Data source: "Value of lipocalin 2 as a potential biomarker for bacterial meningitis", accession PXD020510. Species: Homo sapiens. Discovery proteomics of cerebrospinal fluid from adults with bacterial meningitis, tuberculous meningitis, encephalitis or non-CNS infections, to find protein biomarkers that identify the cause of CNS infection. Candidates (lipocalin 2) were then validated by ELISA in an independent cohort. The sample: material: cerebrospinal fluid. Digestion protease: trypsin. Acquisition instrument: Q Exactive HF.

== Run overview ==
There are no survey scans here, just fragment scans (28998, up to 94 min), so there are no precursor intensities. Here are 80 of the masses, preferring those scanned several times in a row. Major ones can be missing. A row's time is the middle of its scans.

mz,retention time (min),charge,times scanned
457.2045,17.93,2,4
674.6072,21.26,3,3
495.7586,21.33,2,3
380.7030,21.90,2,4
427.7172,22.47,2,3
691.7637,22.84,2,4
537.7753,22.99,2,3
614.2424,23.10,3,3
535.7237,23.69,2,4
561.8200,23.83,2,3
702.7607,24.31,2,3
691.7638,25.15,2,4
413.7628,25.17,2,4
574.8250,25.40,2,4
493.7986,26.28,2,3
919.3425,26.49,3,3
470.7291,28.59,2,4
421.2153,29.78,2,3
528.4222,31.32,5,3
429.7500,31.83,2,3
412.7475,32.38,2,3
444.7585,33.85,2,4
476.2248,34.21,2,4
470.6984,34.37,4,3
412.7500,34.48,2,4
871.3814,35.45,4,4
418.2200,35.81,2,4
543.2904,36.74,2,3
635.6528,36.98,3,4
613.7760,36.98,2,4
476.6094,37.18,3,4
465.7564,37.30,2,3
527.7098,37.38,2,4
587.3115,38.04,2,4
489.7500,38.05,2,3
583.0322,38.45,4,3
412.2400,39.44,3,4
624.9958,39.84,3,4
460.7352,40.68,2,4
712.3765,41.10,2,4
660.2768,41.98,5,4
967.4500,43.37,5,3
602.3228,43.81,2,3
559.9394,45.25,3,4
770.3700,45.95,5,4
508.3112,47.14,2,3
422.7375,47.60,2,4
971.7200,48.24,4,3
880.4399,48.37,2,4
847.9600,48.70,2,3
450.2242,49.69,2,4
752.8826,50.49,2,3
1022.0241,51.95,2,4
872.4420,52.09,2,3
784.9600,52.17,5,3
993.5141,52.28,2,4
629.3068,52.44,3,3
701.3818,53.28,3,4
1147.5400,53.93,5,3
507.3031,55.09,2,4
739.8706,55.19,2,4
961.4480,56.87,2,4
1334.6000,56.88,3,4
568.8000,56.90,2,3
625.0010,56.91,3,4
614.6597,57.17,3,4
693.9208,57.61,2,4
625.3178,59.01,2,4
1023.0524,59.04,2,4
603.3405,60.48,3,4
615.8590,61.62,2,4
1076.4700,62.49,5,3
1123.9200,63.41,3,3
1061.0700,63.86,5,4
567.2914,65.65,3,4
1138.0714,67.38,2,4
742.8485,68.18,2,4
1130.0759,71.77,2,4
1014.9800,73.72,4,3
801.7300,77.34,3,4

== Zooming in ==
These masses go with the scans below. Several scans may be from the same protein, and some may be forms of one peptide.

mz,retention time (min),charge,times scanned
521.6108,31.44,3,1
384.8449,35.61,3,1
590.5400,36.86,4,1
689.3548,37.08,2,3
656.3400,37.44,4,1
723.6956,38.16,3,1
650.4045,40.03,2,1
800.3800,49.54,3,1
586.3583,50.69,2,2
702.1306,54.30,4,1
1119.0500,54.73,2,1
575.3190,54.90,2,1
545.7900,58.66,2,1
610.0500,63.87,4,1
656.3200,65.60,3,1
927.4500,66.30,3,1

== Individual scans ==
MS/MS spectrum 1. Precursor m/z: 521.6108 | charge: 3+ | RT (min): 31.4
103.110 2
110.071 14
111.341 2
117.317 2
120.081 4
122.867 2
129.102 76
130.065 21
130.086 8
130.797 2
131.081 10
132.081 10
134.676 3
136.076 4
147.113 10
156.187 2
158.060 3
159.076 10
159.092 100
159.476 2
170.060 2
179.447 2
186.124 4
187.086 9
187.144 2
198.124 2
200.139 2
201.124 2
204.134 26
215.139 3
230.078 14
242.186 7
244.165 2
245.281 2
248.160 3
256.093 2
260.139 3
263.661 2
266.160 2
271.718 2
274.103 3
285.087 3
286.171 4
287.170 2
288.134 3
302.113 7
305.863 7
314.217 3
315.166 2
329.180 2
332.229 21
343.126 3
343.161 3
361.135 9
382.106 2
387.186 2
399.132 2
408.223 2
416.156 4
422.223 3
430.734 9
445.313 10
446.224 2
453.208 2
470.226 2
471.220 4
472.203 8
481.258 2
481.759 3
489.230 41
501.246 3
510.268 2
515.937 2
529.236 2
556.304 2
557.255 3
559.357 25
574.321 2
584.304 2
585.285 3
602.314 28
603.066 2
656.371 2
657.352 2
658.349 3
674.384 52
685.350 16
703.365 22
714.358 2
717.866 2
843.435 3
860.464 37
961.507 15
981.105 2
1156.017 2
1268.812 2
Match: KSASDLTWDNLKGK
Chance of being right: 0.99
Matched peaks: 147.113 is y(1) | 204.134 is y(2) | 332.229 is y(3) | 445.313 is y(4) | 559.357 is y(5) | 674.384 is y(6) | 860.464 is y(7) | 430.734 is y(7)++ | 961.507 is y(8) | 481.258 is y(8)++ | 717.866 is y(13)++ | 287.170 is b(3) | 489.230 is b(5) | 602.314 is b(6) | 703.365 is b(7) | 129.102 is y(1)-H2O | 130.086 is y(1)-NH3 | 186.124 is y(2)-H2O | 314.217 is y(3)-H2O | 656.371 is y(6)-H2O | 657.352 is y(6)-NH3 | 329.180 is y(6)-NH3++ | 843.435 is y(7)-NH3 | 422.223 is y(7)-NH3++ | 198.124 is b(2)-H2O | 471.220 is b(5)-H2O | 472.203 is b(5)-NH3 | 584.304 is b(6)-H2O | 585.285 is b(6)-NH3 | 685.350 is b(7)-H2O | 574.321 is a(6) | 515.937 is precursor-NH3+++ | 131.081 is internal SA-CO | 159.076 is internal SA | 187.144 is internal LT-CO | 215.139 is internal LT | 230.078 is internal DN | 242.186 is internal LK | 256.093 is internal ASD-H2O | 260.139 is internal TW-CO | 274.103 is internal ASD | 288.134 is internal TW | 302.113 is internal WD | 343.161 is internal DNL | 361.135 is internal SASD | 387.186 is internal ASDL | 416.156 is internal WDN | 159.092 is imm W

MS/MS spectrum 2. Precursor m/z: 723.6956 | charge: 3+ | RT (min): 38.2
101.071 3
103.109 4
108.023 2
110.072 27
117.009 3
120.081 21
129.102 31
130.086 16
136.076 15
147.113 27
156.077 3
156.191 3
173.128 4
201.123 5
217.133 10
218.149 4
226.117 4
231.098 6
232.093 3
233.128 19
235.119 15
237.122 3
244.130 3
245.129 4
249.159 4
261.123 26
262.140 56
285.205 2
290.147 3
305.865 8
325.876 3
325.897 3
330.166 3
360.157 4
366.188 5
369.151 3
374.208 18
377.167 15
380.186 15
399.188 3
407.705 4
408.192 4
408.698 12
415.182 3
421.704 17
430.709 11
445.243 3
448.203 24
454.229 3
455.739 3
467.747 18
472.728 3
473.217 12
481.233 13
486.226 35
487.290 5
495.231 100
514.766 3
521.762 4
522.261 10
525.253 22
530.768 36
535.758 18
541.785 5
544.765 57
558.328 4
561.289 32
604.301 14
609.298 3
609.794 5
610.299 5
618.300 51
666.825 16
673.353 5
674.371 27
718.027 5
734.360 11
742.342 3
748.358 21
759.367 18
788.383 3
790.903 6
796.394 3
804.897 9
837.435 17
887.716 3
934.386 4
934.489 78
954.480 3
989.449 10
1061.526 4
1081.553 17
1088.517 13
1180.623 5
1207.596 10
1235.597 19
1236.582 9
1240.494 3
Match: SGSHRPHTEVFPYILADDK
Chance of being right: 0.99
Matched peaks: 147.113 is y(1) | 262.140 is y(2) | 377.167 is y(3) | 448.203 is y(4) | 561.289 is y(5) | 674.371 is y(6) | 837.435 is y(7) | 934.489 is y(8) | 467.747 is y(8)++ | 1081.553 is y(9) | 1180.623 is y(10) | 232.093 is b(3) | 369.151 is b(4) | 525.253 is b(5) | 759.367 is b(7) | 380.186 is b(7)++ | 430.709 is b(8)++ | 989.449 is b(9) | 495.231 is b(9)++ | 1088.517 is b(10) | 544.765 is b(10)++ | 1235.597 is b(11) | 618.300 is b(11)++ | 666.825 is b(12)++ | 748.358 is b(13)++ | 804.897 is b(14)++ | 954.480 is b(17)++ | 129.102 is y(1)-H2O | 130.086 is y(1)-NH3 | 244.130 is y(2)-H2O | 742.342 is b(7)-NH3 | 421.704 is b(8)-H2O++ | 486.226 is b(9)-H2O++ | 535.758 is b(10)-H2O++ | 609.298 is b(11)-H2O++ | 1207.596 is a(11) | 718.027 is precursor-NH3+++ | 217.133 is internal FP-CO | 231.098 is internal TE | 233.128 is internal PY-CO | 235.119 is internal PH | 245.129 is internal FP | 261.123 is internal PY | 330.166 is internal TEV | 374.208 is internal PYI | 408.192 is internal FPY | 415.182 is internal LADD | 487.290 is internal PYIL | 558.328 is internal PYILA | 673.353 is internal PYILAD | 110.072 is imm H | 120.081 is imm F | 136.076 is imm Y

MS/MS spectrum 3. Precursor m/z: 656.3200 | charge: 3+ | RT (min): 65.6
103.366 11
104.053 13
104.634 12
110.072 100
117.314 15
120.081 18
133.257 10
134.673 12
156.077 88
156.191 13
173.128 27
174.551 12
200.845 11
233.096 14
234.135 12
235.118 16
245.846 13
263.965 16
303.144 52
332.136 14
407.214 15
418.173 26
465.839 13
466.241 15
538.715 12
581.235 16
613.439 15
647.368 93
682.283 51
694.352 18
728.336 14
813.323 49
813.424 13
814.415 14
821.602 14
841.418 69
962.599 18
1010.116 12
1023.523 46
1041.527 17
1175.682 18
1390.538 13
Match: ISQHLDFISIMTYDFH
Chance of being right: 0.99
Matched peaks: 156.077 is y(1) | 303.144 is y(2) | 418.173 is y(3) | 581.235 is y(4) | 682.283 is y(5) | 813.323 is y(6) | 466.241 is b(4) | 694.352 is b(6) | 841.418 is b(7) | 1041.527 is b(9) | 1023.523 is b(9)-H2O | 173.128 is a(2) | 813.424 is a(7) | 233.096 is internal MT | 104.053 is imm M | 110.072 is imm H | 120.081 is imm F

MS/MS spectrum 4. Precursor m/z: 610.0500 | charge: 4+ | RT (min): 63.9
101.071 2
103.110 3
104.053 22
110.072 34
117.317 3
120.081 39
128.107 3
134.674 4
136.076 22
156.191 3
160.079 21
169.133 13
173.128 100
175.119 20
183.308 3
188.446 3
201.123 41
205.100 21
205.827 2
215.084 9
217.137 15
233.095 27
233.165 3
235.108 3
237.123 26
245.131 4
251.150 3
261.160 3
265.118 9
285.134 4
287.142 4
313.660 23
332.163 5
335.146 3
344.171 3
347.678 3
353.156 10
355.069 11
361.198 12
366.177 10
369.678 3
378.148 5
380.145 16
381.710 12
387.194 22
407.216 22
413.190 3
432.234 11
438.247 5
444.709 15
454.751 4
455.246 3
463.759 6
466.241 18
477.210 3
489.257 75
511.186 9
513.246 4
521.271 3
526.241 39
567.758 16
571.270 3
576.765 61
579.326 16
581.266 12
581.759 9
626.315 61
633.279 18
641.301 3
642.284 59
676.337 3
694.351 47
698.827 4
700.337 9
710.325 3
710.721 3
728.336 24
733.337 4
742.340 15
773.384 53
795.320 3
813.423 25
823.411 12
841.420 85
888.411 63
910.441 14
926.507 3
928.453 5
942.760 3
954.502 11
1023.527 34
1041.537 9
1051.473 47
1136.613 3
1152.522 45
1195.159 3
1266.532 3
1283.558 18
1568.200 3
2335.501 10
Against scan 3, the neutral mass is about 470.23 Da heavier. Recurring here: scan 3's b(4), b(6), b(7) and b(9). Moved by the same mass: that scan's y(1) to 626.315 (y(5) here), y(2) to 773.384 (y(6) here), y(3) to 888.411 (y(7) here), y(4) to 1051.473 (y(8) here), y(5) to 1152.522 (y(9) here).
Match: ISQHLDFISIMTYDFHGAWR
Chance of being right: 0.99
Matched peaks: 175.119 is y(1) | 361.198 is y(2) | 432.234 is y(3) | 489.257 is y(4) | 245.131 is y(4)++ | 626.315 is y(5) | 313.660 is y(5)++ | 773.384 is y(6) | 387.194 is y(6)++ | 888.411 is y(7) | 444.709 is y(7)++ | 1051.473 is y(8) | 526.241 is y(8)++ | 1152.522 is y(9) | 576.765 is y(9)++ | 1283.558 is y(10) | 642.284 is y(10)++ | 698.827 is y(11)++ | 742.340 is y(12)++ | 201.123 is b(2) | 466.241 is b(4) | 579.326 is b(5) | 694.351 is b(6) | 347.678 is b(6)++ | 841.420 is b(7) | 954.502 is b(8) | 1041.537 is b(9) | 521.271 is b(9)++ | 344.171 is y(2)-NH3 | 567.758 is y(9)-H2O++ | 1266.532 is y(10)-NH3 | 633.279 is y(10)-H2O++ | 733.337 is y(12)-H2O++ | 676.337 is b(6)-H2O | 823.411 is b(7)-H2O | 1023.527 is b(9)-H2O | 1136.613 is b(10)-H2O | 173.128 is a(2) | 438.247 is a(4) | 813.423 is a(7) | 926.507 is a(8) | 205.100 is internal MT-CO | 215.084 is internal MT-H2O | 233.095 is internal MT | 233.165 is internal FI-CO | 237.123 is internal TY-CO | 251.150 is internal HL | 261.160 is internal FI | 265.118 is internal TY | 285.134 is internal FH | 332.163 is internal SIM | 335.146 is internal SQH-H2O | 353.156 is internal SQH | 366.177 is internal HLD | 380.145 is internal TYD | 413.190 is internal FHGA | 511.186 is internal MTYD | 513.246 is internal HLDF | 101.071 is imm Q | 104.053 is imm M | 110.072 is imm H | 120.081 is imm F | 136.076 is imm Y

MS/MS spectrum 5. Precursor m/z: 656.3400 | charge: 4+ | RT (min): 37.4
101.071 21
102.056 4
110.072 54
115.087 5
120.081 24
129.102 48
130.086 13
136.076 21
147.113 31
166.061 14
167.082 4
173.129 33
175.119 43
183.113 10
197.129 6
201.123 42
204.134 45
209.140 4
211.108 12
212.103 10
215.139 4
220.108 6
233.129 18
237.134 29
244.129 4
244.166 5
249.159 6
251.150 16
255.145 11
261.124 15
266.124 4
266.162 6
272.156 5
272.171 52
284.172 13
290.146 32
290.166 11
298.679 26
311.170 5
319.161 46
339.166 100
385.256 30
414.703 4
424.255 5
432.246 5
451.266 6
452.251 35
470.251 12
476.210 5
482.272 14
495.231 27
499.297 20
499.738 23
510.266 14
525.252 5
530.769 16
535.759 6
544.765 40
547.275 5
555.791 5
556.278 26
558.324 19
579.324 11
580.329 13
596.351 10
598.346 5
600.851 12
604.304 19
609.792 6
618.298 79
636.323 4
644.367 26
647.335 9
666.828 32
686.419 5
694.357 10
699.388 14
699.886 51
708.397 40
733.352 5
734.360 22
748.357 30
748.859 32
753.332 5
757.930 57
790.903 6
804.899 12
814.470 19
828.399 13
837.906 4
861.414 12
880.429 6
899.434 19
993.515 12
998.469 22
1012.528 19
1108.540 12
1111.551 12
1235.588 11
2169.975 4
Match: SGSHRPHTEVFPYILADDKWHK isolated at M+2
Chance of being right: 0.99
Matched peaks: 147.113 is y(1) | 284.172 is y(2) | 470.251 is y(3) | 598.346 is y(4) | 828.399 is y(6) | 414.703 is y(6)++ | 899.434 is y(7) | 1012.528 is y(8) | 525.252 is b(5) | 495.231 is b(9)++ | 544.765 is b(10)++ | 1235.588 is b(11) | 618.298 is b(11)++ | 666.828 is b(12)++ | 748.357 is b(13)++ | 804.899 is b(14)++ | 129.102 is y(1)-H2O | 130.086 is y(1)-NH3 | 266.162 is y(2)-H2O | 636.323 is y(10)-NH3++ | 535.759 is b(10)-H2O++ | 558.324 is internal PYILA | 102.056 is imm E | 110.072 is imm H | 120.081 is imm F | 136.076 is imm Y | 748.859 is b(13)++ M+1

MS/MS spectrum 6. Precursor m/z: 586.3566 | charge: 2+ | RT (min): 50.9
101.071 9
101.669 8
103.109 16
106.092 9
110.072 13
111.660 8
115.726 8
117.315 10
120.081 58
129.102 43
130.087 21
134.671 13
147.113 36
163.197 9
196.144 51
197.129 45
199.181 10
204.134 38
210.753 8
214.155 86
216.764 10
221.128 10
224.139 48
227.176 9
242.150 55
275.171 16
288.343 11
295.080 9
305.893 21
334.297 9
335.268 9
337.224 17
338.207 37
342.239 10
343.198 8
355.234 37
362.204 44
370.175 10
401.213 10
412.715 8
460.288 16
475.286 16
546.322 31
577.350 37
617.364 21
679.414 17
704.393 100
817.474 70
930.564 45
Match: QLLLSAALSAGK
Chance of being right: 0.99
Matched peaks: 147.113 is y(1) | 204.134 is y(2) | 275.171 is y(3) | 362.204 is y(4) | 475.286 is y(5) | 546.322 is y(6) | 617.364 is y(7) | 704.393 is y(8) | 817.474 is y(9) | 930.564 is y(10) | 242.150 is b(2) | 355.234 is b(3) | 129.102 is y(1)-H2O | 130.087 is y(1)-NH3 | 224.139 is b(2)-H2O | 337.224 is b(3)-H2O | 338.207 is b(3)-NH3 | 679.414 is b(7)-H2O | 101.071 is a(1) | 214.155 is a(2) | 577.350 is precursor-H2O++ | 199.181 is internal LL-CO | 227.176 is internal LL | 343.198 is internal LSAA

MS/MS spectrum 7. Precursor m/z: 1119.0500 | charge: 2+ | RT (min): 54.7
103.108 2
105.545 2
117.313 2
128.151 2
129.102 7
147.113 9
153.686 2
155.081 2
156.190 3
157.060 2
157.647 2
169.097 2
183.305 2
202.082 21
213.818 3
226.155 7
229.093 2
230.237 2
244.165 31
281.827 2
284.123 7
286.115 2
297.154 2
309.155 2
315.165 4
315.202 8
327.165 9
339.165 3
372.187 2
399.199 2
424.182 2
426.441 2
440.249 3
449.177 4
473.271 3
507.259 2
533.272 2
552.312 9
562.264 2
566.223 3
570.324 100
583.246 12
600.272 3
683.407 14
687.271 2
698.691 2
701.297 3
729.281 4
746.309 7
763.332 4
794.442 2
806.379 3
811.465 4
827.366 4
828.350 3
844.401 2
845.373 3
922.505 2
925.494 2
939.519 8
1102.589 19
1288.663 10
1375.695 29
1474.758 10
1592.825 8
Match: SNIGNNYVSWYQQLPGTAPK
Chance of being right: 0.99
Matched peaks: 147.113 is y(1) | 244.165 is y(2) | 315.202 is y(3) | 473.271 is y(5) | 570.324 is y(6) | 683.407 is y(7) | 811.465 is y(8) | 939.519 is y(9) | 1102.589 is y(10) | 1288.663 is y(11) | 1375.695 is y(12) | 1474.758 is y(13) | 202.082 is b(2) | 315.165 is b(3) | 372.187 is b(4) | 600.272 is b(6) | 763.332 is b(7) | 129.102 is y(1)-H2O | 226.155 is y(2)-H2O | 552.312 is y(6)-H2O | 794.442 is y(8)-NH3 | 922.505 is y(9)-NH3 | 297.154 is b(3)-H2O | 583.246 is b(6)-NH3 | 746.309 is b(7)-NH3 | 844.401 is b(8)-H2O | 845.373 is b(8)-NH3 | 155.081 is internal PG | 169.097 is internal AP | 229.093 is internal NN | 286.115 is internal GNN | 327.165 is internal PGTA | 399.199 is internal NIGN | 449.177 is internal GNNY | 533.272 is internal YQQL

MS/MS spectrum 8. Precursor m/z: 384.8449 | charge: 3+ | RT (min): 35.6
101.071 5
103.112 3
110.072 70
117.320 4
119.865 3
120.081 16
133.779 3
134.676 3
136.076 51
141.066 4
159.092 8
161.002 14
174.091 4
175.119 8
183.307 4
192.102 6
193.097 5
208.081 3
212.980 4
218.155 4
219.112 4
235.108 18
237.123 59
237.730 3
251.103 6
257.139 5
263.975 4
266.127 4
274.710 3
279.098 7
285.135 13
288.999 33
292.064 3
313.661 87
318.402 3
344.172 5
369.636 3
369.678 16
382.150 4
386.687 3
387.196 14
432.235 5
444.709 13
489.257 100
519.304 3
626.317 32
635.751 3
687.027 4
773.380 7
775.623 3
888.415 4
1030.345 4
Relative to scan 4, the neutral mass is about 1284.66 Da lighter. Recurring here: that scan's y(3), y(4), y(5), y(5)++, y(6), y(6)++, y(7) and y(7)++.
Match: TYDFHGAWR
Chance of being right: 0.99
Matched peaks: 175.119 is y(1) | 432.235 is y(3) | 489.257 is y(4) | 626.317 is y(5) | 313.661 is y(5)++ | 773.380 is y(6) | 387.196 is y(6)++ | 888.415 is y(7) | 444.709 is y(7)++ | 344.172 is y(2)-NH3 | 237.123 is a(2) | 251.103 is internal YD-CO | 257.139 is internal FH-CO | 266.127 is internal HGA | 279.098 is internal YD | 285.135 is internal FH | 110.072 is imm H | 120.081 is imm F | 136.076 is imm Y | 159.092 is imm W

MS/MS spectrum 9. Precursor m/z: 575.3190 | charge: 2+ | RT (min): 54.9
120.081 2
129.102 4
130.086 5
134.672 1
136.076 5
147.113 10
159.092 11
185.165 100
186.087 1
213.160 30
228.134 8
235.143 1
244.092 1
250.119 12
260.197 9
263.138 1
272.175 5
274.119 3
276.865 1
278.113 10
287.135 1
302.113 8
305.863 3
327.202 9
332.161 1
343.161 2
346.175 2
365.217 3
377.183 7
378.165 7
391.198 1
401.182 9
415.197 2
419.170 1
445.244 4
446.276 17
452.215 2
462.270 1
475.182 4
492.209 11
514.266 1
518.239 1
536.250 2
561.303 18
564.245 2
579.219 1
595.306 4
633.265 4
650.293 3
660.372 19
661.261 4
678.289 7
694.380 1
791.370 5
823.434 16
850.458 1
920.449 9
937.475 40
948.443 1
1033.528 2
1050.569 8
Match: VLNYVDWIK
Chance of being right: 0.99
Matched peaks: 147.113 is y(1) | 260.197 is y(2) | 446.276 is y(3) | 561.303 is y(4) | 660.372 is y(5) | 823.434 is y(6) | 937.475 is y(7) | 1050.569 is y(8) | 213.160 is b(2) | 327.202 is b(3) | 129.102 is y(1)-H2O | 130.086 is y(1)-NH3 | 920.449 is y(7)-NH3 | 1033.528 is y(8)-NH3 | 185.165 is a(2) | 228.134 is internal LN | 235.143 is internal YV-CO | 250.119 is internal NY-CO | 263.138 is internal YV | 274.119 is internal DW-CO | 278.113 is internal NY | 302.113 is internal DW | 377.183 is internal NYV | 378.165 is internal YVD | 391.198 is internal LNY | 401.182 is internal VDW | 415.197 is internal DWI | 492.209 is internal NYVD | 514.266 is internal VDWI | 564.245 is internal YVDW | 136.076 is imm Y | 159.092 is imm W

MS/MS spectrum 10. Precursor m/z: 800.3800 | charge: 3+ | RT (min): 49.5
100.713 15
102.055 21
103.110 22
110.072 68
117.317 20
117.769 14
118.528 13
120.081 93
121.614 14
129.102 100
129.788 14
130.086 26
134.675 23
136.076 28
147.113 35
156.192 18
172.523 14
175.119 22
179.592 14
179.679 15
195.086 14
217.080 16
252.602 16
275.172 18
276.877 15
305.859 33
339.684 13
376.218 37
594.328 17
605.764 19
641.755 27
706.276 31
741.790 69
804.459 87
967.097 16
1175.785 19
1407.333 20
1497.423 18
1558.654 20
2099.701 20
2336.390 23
Match: KGDTFSC[+119.0041]MVGHEALPLAFTQK
Chance of being right: 0.30
Matched peaks: 147.113 is y(1) | 275.172 is y(2) | 376.218 is y(3) | 594.328 is y(5) | 804.459 is y(7) | 641.755 is b(11)++ | 706.276 is b(12)++ | 741.790 is b(13)++ | 129.102 is y(1)-H2O | 130.086 is y(1)-NH3 | 195.086 is internal GH | 217.080 is internal DT | 102.055 is imm E | 110.072 is imm H | 120.081 is imm F

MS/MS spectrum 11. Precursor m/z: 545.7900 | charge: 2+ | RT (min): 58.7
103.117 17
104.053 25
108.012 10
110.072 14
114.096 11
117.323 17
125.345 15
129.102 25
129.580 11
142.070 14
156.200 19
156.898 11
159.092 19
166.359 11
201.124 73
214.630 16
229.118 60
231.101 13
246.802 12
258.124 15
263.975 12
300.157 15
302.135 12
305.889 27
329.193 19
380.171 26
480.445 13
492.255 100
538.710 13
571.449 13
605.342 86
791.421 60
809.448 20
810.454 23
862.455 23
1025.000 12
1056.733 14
Match: DLAWLYPGR
Chance of being right: 0.99
Matched peaks: 329.193 is y(3) | 492.255 is y(4) | 605.342 is y(5) | 791.421 is y(6) | 862.455 is y(7) | 229.118 is b(2) | 300.157 is b(3) | 201.124 is a(2) | 258.124 is internal AW | 159.092 is imm W

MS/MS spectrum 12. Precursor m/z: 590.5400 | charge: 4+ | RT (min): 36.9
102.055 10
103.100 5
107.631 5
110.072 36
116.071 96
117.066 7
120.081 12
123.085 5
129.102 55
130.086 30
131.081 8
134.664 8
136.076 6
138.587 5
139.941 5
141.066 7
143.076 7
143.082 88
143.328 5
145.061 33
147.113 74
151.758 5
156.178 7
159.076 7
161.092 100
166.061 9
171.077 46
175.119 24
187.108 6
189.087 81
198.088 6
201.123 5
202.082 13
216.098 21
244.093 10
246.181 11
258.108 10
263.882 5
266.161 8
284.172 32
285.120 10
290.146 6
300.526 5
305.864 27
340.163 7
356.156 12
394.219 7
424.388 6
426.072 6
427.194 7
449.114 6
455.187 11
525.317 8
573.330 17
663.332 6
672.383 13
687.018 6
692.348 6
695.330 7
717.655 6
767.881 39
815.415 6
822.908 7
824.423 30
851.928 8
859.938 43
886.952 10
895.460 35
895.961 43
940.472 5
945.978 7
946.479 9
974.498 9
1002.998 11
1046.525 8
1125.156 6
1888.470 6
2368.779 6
Match: TSVLLSWEFPDNYNSPTPYK isolated at M+1
Chance of being right: 0.55
Matched peaks: 147.113 is y(1) | 692.348 is y(6) | 189.087 is b(2) | 129.102 is y(1)-H2O | 130.086 is y(1)-NH3 | 171.077 is b(2)-H2O | 161.092 is a(2) | 102.055 is imm E | 120.081 is imm F | 136.076 is imm Y

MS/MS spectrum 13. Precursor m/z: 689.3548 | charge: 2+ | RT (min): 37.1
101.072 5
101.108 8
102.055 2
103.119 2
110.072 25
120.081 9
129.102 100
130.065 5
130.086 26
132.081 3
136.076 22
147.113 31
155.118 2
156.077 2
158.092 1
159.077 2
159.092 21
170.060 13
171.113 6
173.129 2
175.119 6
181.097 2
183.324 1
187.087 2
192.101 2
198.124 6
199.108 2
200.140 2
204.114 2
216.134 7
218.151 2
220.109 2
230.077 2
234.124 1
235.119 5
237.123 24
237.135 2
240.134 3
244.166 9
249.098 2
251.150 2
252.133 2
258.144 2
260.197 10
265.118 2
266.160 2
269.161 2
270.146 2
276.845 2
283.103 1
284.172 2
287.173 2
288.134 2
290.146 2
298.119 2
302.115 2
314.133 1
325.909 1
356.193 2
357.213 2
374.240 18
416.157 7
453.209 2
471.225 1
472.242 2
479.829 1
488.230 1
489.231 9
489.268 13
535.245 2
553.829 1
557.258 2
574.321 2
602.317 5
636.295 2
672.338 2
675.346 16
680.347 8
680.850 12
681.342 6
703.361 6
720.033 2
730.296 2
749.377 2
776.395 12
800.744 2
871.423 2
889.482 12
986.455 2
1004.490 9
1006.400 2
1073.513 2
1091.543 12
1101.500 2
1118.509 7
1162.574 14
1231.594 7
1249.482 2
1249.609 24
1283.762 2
Against scan 1, the neutral mass is about 185.12 Da lighter. Recurring here: that scan's b(3), b(5), b(6), b(7) and y(1). Shifted by that mass: scan 1's y(4) to 260.197 (y(2) here), y(5) to 374.240 (y(3) here), y(6) to 489.268 (y(4) here), y(7) to 675.346 (y(5) here), y(8) to 776.395 (y(6) here).
Match: KSASDLTWDNLK
Chance of being right: 0.99
Matched peaks: 147.113 is y(1) | 260.197 is y(2) | 374.240 is y(3) | 489.268 is y(4) | 675.346 is y(5) | 776.395 is y(6) | 889.482 is y(7) | 1091.543 is y(9) | 1162.574 is y(10) | 1249.609 is y(11) | 216.134 is b(2) | 287.173 is b(3) | 489.231 is b(5) | 602.317 is b(6) | 703.361 is b(7) | 1118.509 is b(10) | 1231.594 is b(11) | 129.102 is y(1)-H2O | 130.086 is y(1)-NH3 | 357.213 is y(3)-NH3 | 472.242 is y(4)-NH3 | 198.124 is b(2)-H2O | 199.108 is b(2)-NH3 | 269.161 is b(3)-H2O | 270.146 is b(3)-NH3 | 356.193 is b(4)-H2O | 471.225 is b(5)-H2O | 871.423 is b(8)-H2O | 986.455 is b(9)-H2O | 1101.500 is b(10)-NH3 | 101.108 is a(1) | 574.321 is a(6) | 680.347 is precursor-H2O++ | 680.850 is precursor-NH3++ | 159.077 is internal SA | 230.077 is internal DN | 288.134 is internal TW | 302.115 is internal WD | 416.157 is internal WDN | 159.092 is imm W

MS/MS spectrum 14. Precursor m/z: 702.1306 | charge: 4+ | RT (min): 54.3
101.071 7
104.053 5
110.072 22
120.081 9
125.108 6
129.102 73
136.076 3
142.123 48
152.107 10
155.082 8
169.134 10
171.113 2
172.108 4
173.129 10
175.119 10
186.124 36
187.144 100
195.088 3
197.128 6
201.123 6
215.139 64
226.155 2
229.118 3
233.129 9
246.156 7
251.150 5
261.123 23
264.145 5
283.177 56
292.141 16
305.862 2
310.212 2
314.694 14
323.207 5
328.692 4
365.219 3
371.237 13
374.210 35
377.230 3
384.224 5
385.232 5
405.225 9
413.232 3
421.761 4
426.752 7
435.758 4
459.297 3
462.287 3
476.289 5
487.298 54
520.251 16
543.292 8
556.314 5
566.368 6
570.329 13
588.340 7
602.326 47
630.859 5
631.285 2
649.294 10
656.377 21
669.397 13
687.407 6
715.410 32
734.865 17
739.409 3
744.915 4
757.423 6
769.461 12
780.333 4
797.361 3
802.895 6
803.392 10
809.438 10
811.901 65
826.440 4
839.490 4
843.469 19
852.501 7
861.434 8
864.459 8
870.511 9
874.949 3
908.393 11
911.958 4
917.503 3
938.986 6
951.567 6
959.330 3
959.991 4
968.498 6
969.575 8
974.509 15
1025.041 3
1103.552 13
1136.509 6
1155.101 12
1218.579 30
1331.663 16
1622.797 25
Match: ITPGKPYILTVPGHLDEMQLDIQAR
Chance of being right: 0.99
Matched peaks: 175.119 is y(1) | 246.156 is y(2) | 487.298 is y(4) | 602.326 is y(5) | 715.410 is y(6) | 843.469 is y(7) | 974.509 is y(8) | 1103.552 is y(9) | 1218.579 is y(10) | 1331.663 is y(11) | 734.865 is y(12)++ | 1622.797 is y(14) | 811.901 is y(14)++ | 861.434 is y(15)++ | 911.958 is y(16)++ | 968.498 is y(17)++ | 1025.041 is y(18)++ | 1155.101 is y(20)++ | 864.459 is y(23)+++ | 215.139 is b(2) | 757.423 is b(7) | 870.511 is b(8) | 435.758 is b(8)++ | 669.397 is b(13)++ | 826.440 is y(7)-NH3 | 413.232 is y(7)-H2O++ | 802.895 is y(14)-H2O++ | 803.392 is y(14)-NH3++ | 959.991 is y(17)-NH3++ | 197.128 is b(2)-H2O | 739.409 is b(7)-H2O | 852.501 is b(8)-H2O | 426.752 is b(8)-H2O++ | 187.144 is a(2) | 155.082 is internal PG | 173.129 is internal TV-CO | 186.124 is internal GK | 195.088 is internal GH | 201.123 is internal TV | 226.155 is internal KP | 229.118 is internal LD | 233.129 is internal PY-CO | 251.150 is internal HL | 261.123 is internal PY | 283.177 is internal PGK | 292.141 is internal PGH | 374.210 is internal PYI | 384.224 is internal TPGK | 405.225 is internal PGHL | 520.251 is internal PGHLD | 543.292 is internal PGKPY | 588.340 is internal PYILT | 649.294 is internal PGHLDE | 656.377 is internal PGKPYI | 687.407 is internal PYILTV | 101.071 is imm Q | 104.053 is imm M | 110.072 is imm H | 136.076 is imm Y

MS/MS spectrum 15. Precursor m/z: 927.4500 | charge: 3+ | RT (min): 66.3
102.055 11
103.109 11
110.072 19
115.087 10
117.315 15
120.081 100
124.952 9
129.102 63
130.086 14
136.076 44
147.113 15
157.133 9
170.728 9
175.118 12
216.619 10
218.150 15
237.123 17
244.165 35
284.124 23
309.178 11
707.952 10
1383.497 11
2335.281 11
Match: not identified

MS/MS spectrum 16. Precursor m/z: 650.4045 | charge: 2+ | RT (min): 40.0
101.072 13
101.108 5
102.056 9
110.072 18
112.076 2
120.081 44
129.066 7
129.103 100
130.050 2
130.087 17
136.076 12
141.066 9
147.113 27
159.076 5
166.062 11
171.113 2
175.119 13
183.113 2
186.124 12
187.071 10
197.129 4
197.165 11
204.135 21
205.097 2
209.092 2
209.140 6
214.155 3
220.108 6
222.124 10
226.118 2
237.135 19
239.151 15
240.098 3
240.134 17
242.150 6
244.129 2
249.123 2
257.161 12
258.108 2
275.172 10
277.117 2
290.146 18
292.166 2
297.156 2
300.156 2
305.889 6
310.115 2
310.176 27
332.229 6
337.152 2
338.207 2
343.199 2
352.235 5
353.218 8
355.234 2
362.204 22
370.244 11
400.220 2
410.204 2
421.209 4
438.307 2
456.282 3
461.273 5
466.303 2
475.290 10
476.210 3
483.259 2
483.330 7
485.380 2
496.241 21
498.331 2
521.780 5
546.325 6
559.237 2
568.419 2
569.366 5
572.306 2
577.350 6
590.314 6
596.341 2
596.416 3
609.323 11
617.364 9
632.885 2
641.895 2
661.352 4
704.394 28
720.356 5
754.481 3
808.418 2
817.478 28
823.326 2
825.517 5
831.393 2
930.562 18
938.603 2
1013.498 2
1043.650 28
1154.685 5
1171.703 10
Relative to scan 6, this peptide measures about 128.10 Da heavier. Shared peaks include scan 6's y(3), y(4), y(5), y(6), y(7), y(8), y(9) and y(10). Shifted by that mass: scan 6's b(2) to 370.244 (b(3) here), b(3) to 483.330 (b(4) here).
Match: KQLLLSAALSAGK
Chance of being right: 0.99
Matched peaks: 147.113 is y(1) | 204.135 is y(2) | 275.172 is y(3) | 362.204 is y(4) | 475.290 is y(5) | 546.325 is y(6) | 617.364 is y(7) | 704.394 is y(8) | 817.478 is y(9) | 930.562 is y(10) | 1043.650 is y(11) | 1171.703 is y(12) | 257.161 is b(2) | 370.244 is b(3) | 483.330 is b(4) | 596.416 is b(5) | 754.481 is b(7) | 825.517 is b(8) | 938.603 is b(9) | 577.350 is b(12)++ | 129.103 is y(1)-H2O | 130.087 is y(1)-NH3 | 186.124 is y(2)-H2O | 1154.685 is y(12)-NH3 | 239.151 is b(2)-H2O | 240.134 is b(2)-NH3 | 352.235 is b(3)-H2O | 353.218 is b(3)-NH3 | 466.303 is b(4)-NH3 | 101.108 is a(1) | 568.419 is a(5) | 641.895 is precursor-NH3++ | 343.199 is internal LSAA | 355.234 is internal QLL | 101.072 is imm Q

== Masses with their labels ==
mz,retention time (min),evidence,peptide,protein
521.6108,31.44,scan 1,KSASDLTWDNLKGK,TF
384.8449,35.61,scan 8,TYDFHGAWR,CHI3L1
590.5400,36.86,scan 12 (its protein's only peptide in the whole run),TSVLLSWEFPDNYNSPTPYK isolated at M+1 (uncertain),"PTPRS, if the peptide is right (rests on one peptide)"
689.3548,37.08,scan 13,KSASDLTWDNLK,TF
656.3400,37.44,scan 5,SGSHRPHTEVFPYILADDKWHK isolated at M+2,NELL2
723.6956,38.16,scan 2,SGSHRPHTEVFPYILADDK,NELL2
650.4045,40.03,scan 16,KQLLLSAALSAGK,CHI3L1
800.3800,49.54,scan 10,KGDTFSC[+119.0041]MVGHEALPLAFTQK (only a guess),"IGHA1, if the peptide is right"
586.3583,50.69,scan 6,QLLLSAALSAGK,CHI3L1
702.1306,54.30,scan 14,ITPGKPYILTVPGHLDEMQLDIQAR,C4B (or a close relative)
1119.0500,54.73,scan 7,SNIGNNYVSWYQQLPGTAPK,IGLV1-51
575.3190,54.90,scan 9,VLNYVDWIK,C1R
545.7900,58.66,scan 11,DLAWLYPGR,CHI3L1
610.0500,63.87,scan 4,ISQHLDFISIMTYDFHGAWR,CHI3L1
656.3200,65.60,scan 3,ISQHLDFISIMTYDFH,CHI3L1
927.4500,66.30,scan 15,no label,-

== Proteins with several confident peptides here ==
- Scans 1 and 13: 2 peptides of Serotransferrin (TF, P02787). These scans cover residues 453-466 of its 698 residues.
- Scans 2 and 5: 2 peptides of Protein kinase C-binding protein NELL2 (NELL2, Q99435). These scans cover residues 131-152 of its 816 residues.
- Scans 3, 4, 6, 8, 11 and 16: 6 peptides of Chitinase-3-like protein 1 (CHI3L1, P36222). These scans cover residues 136-144, 170-182 and 194-213 of its 383 residues.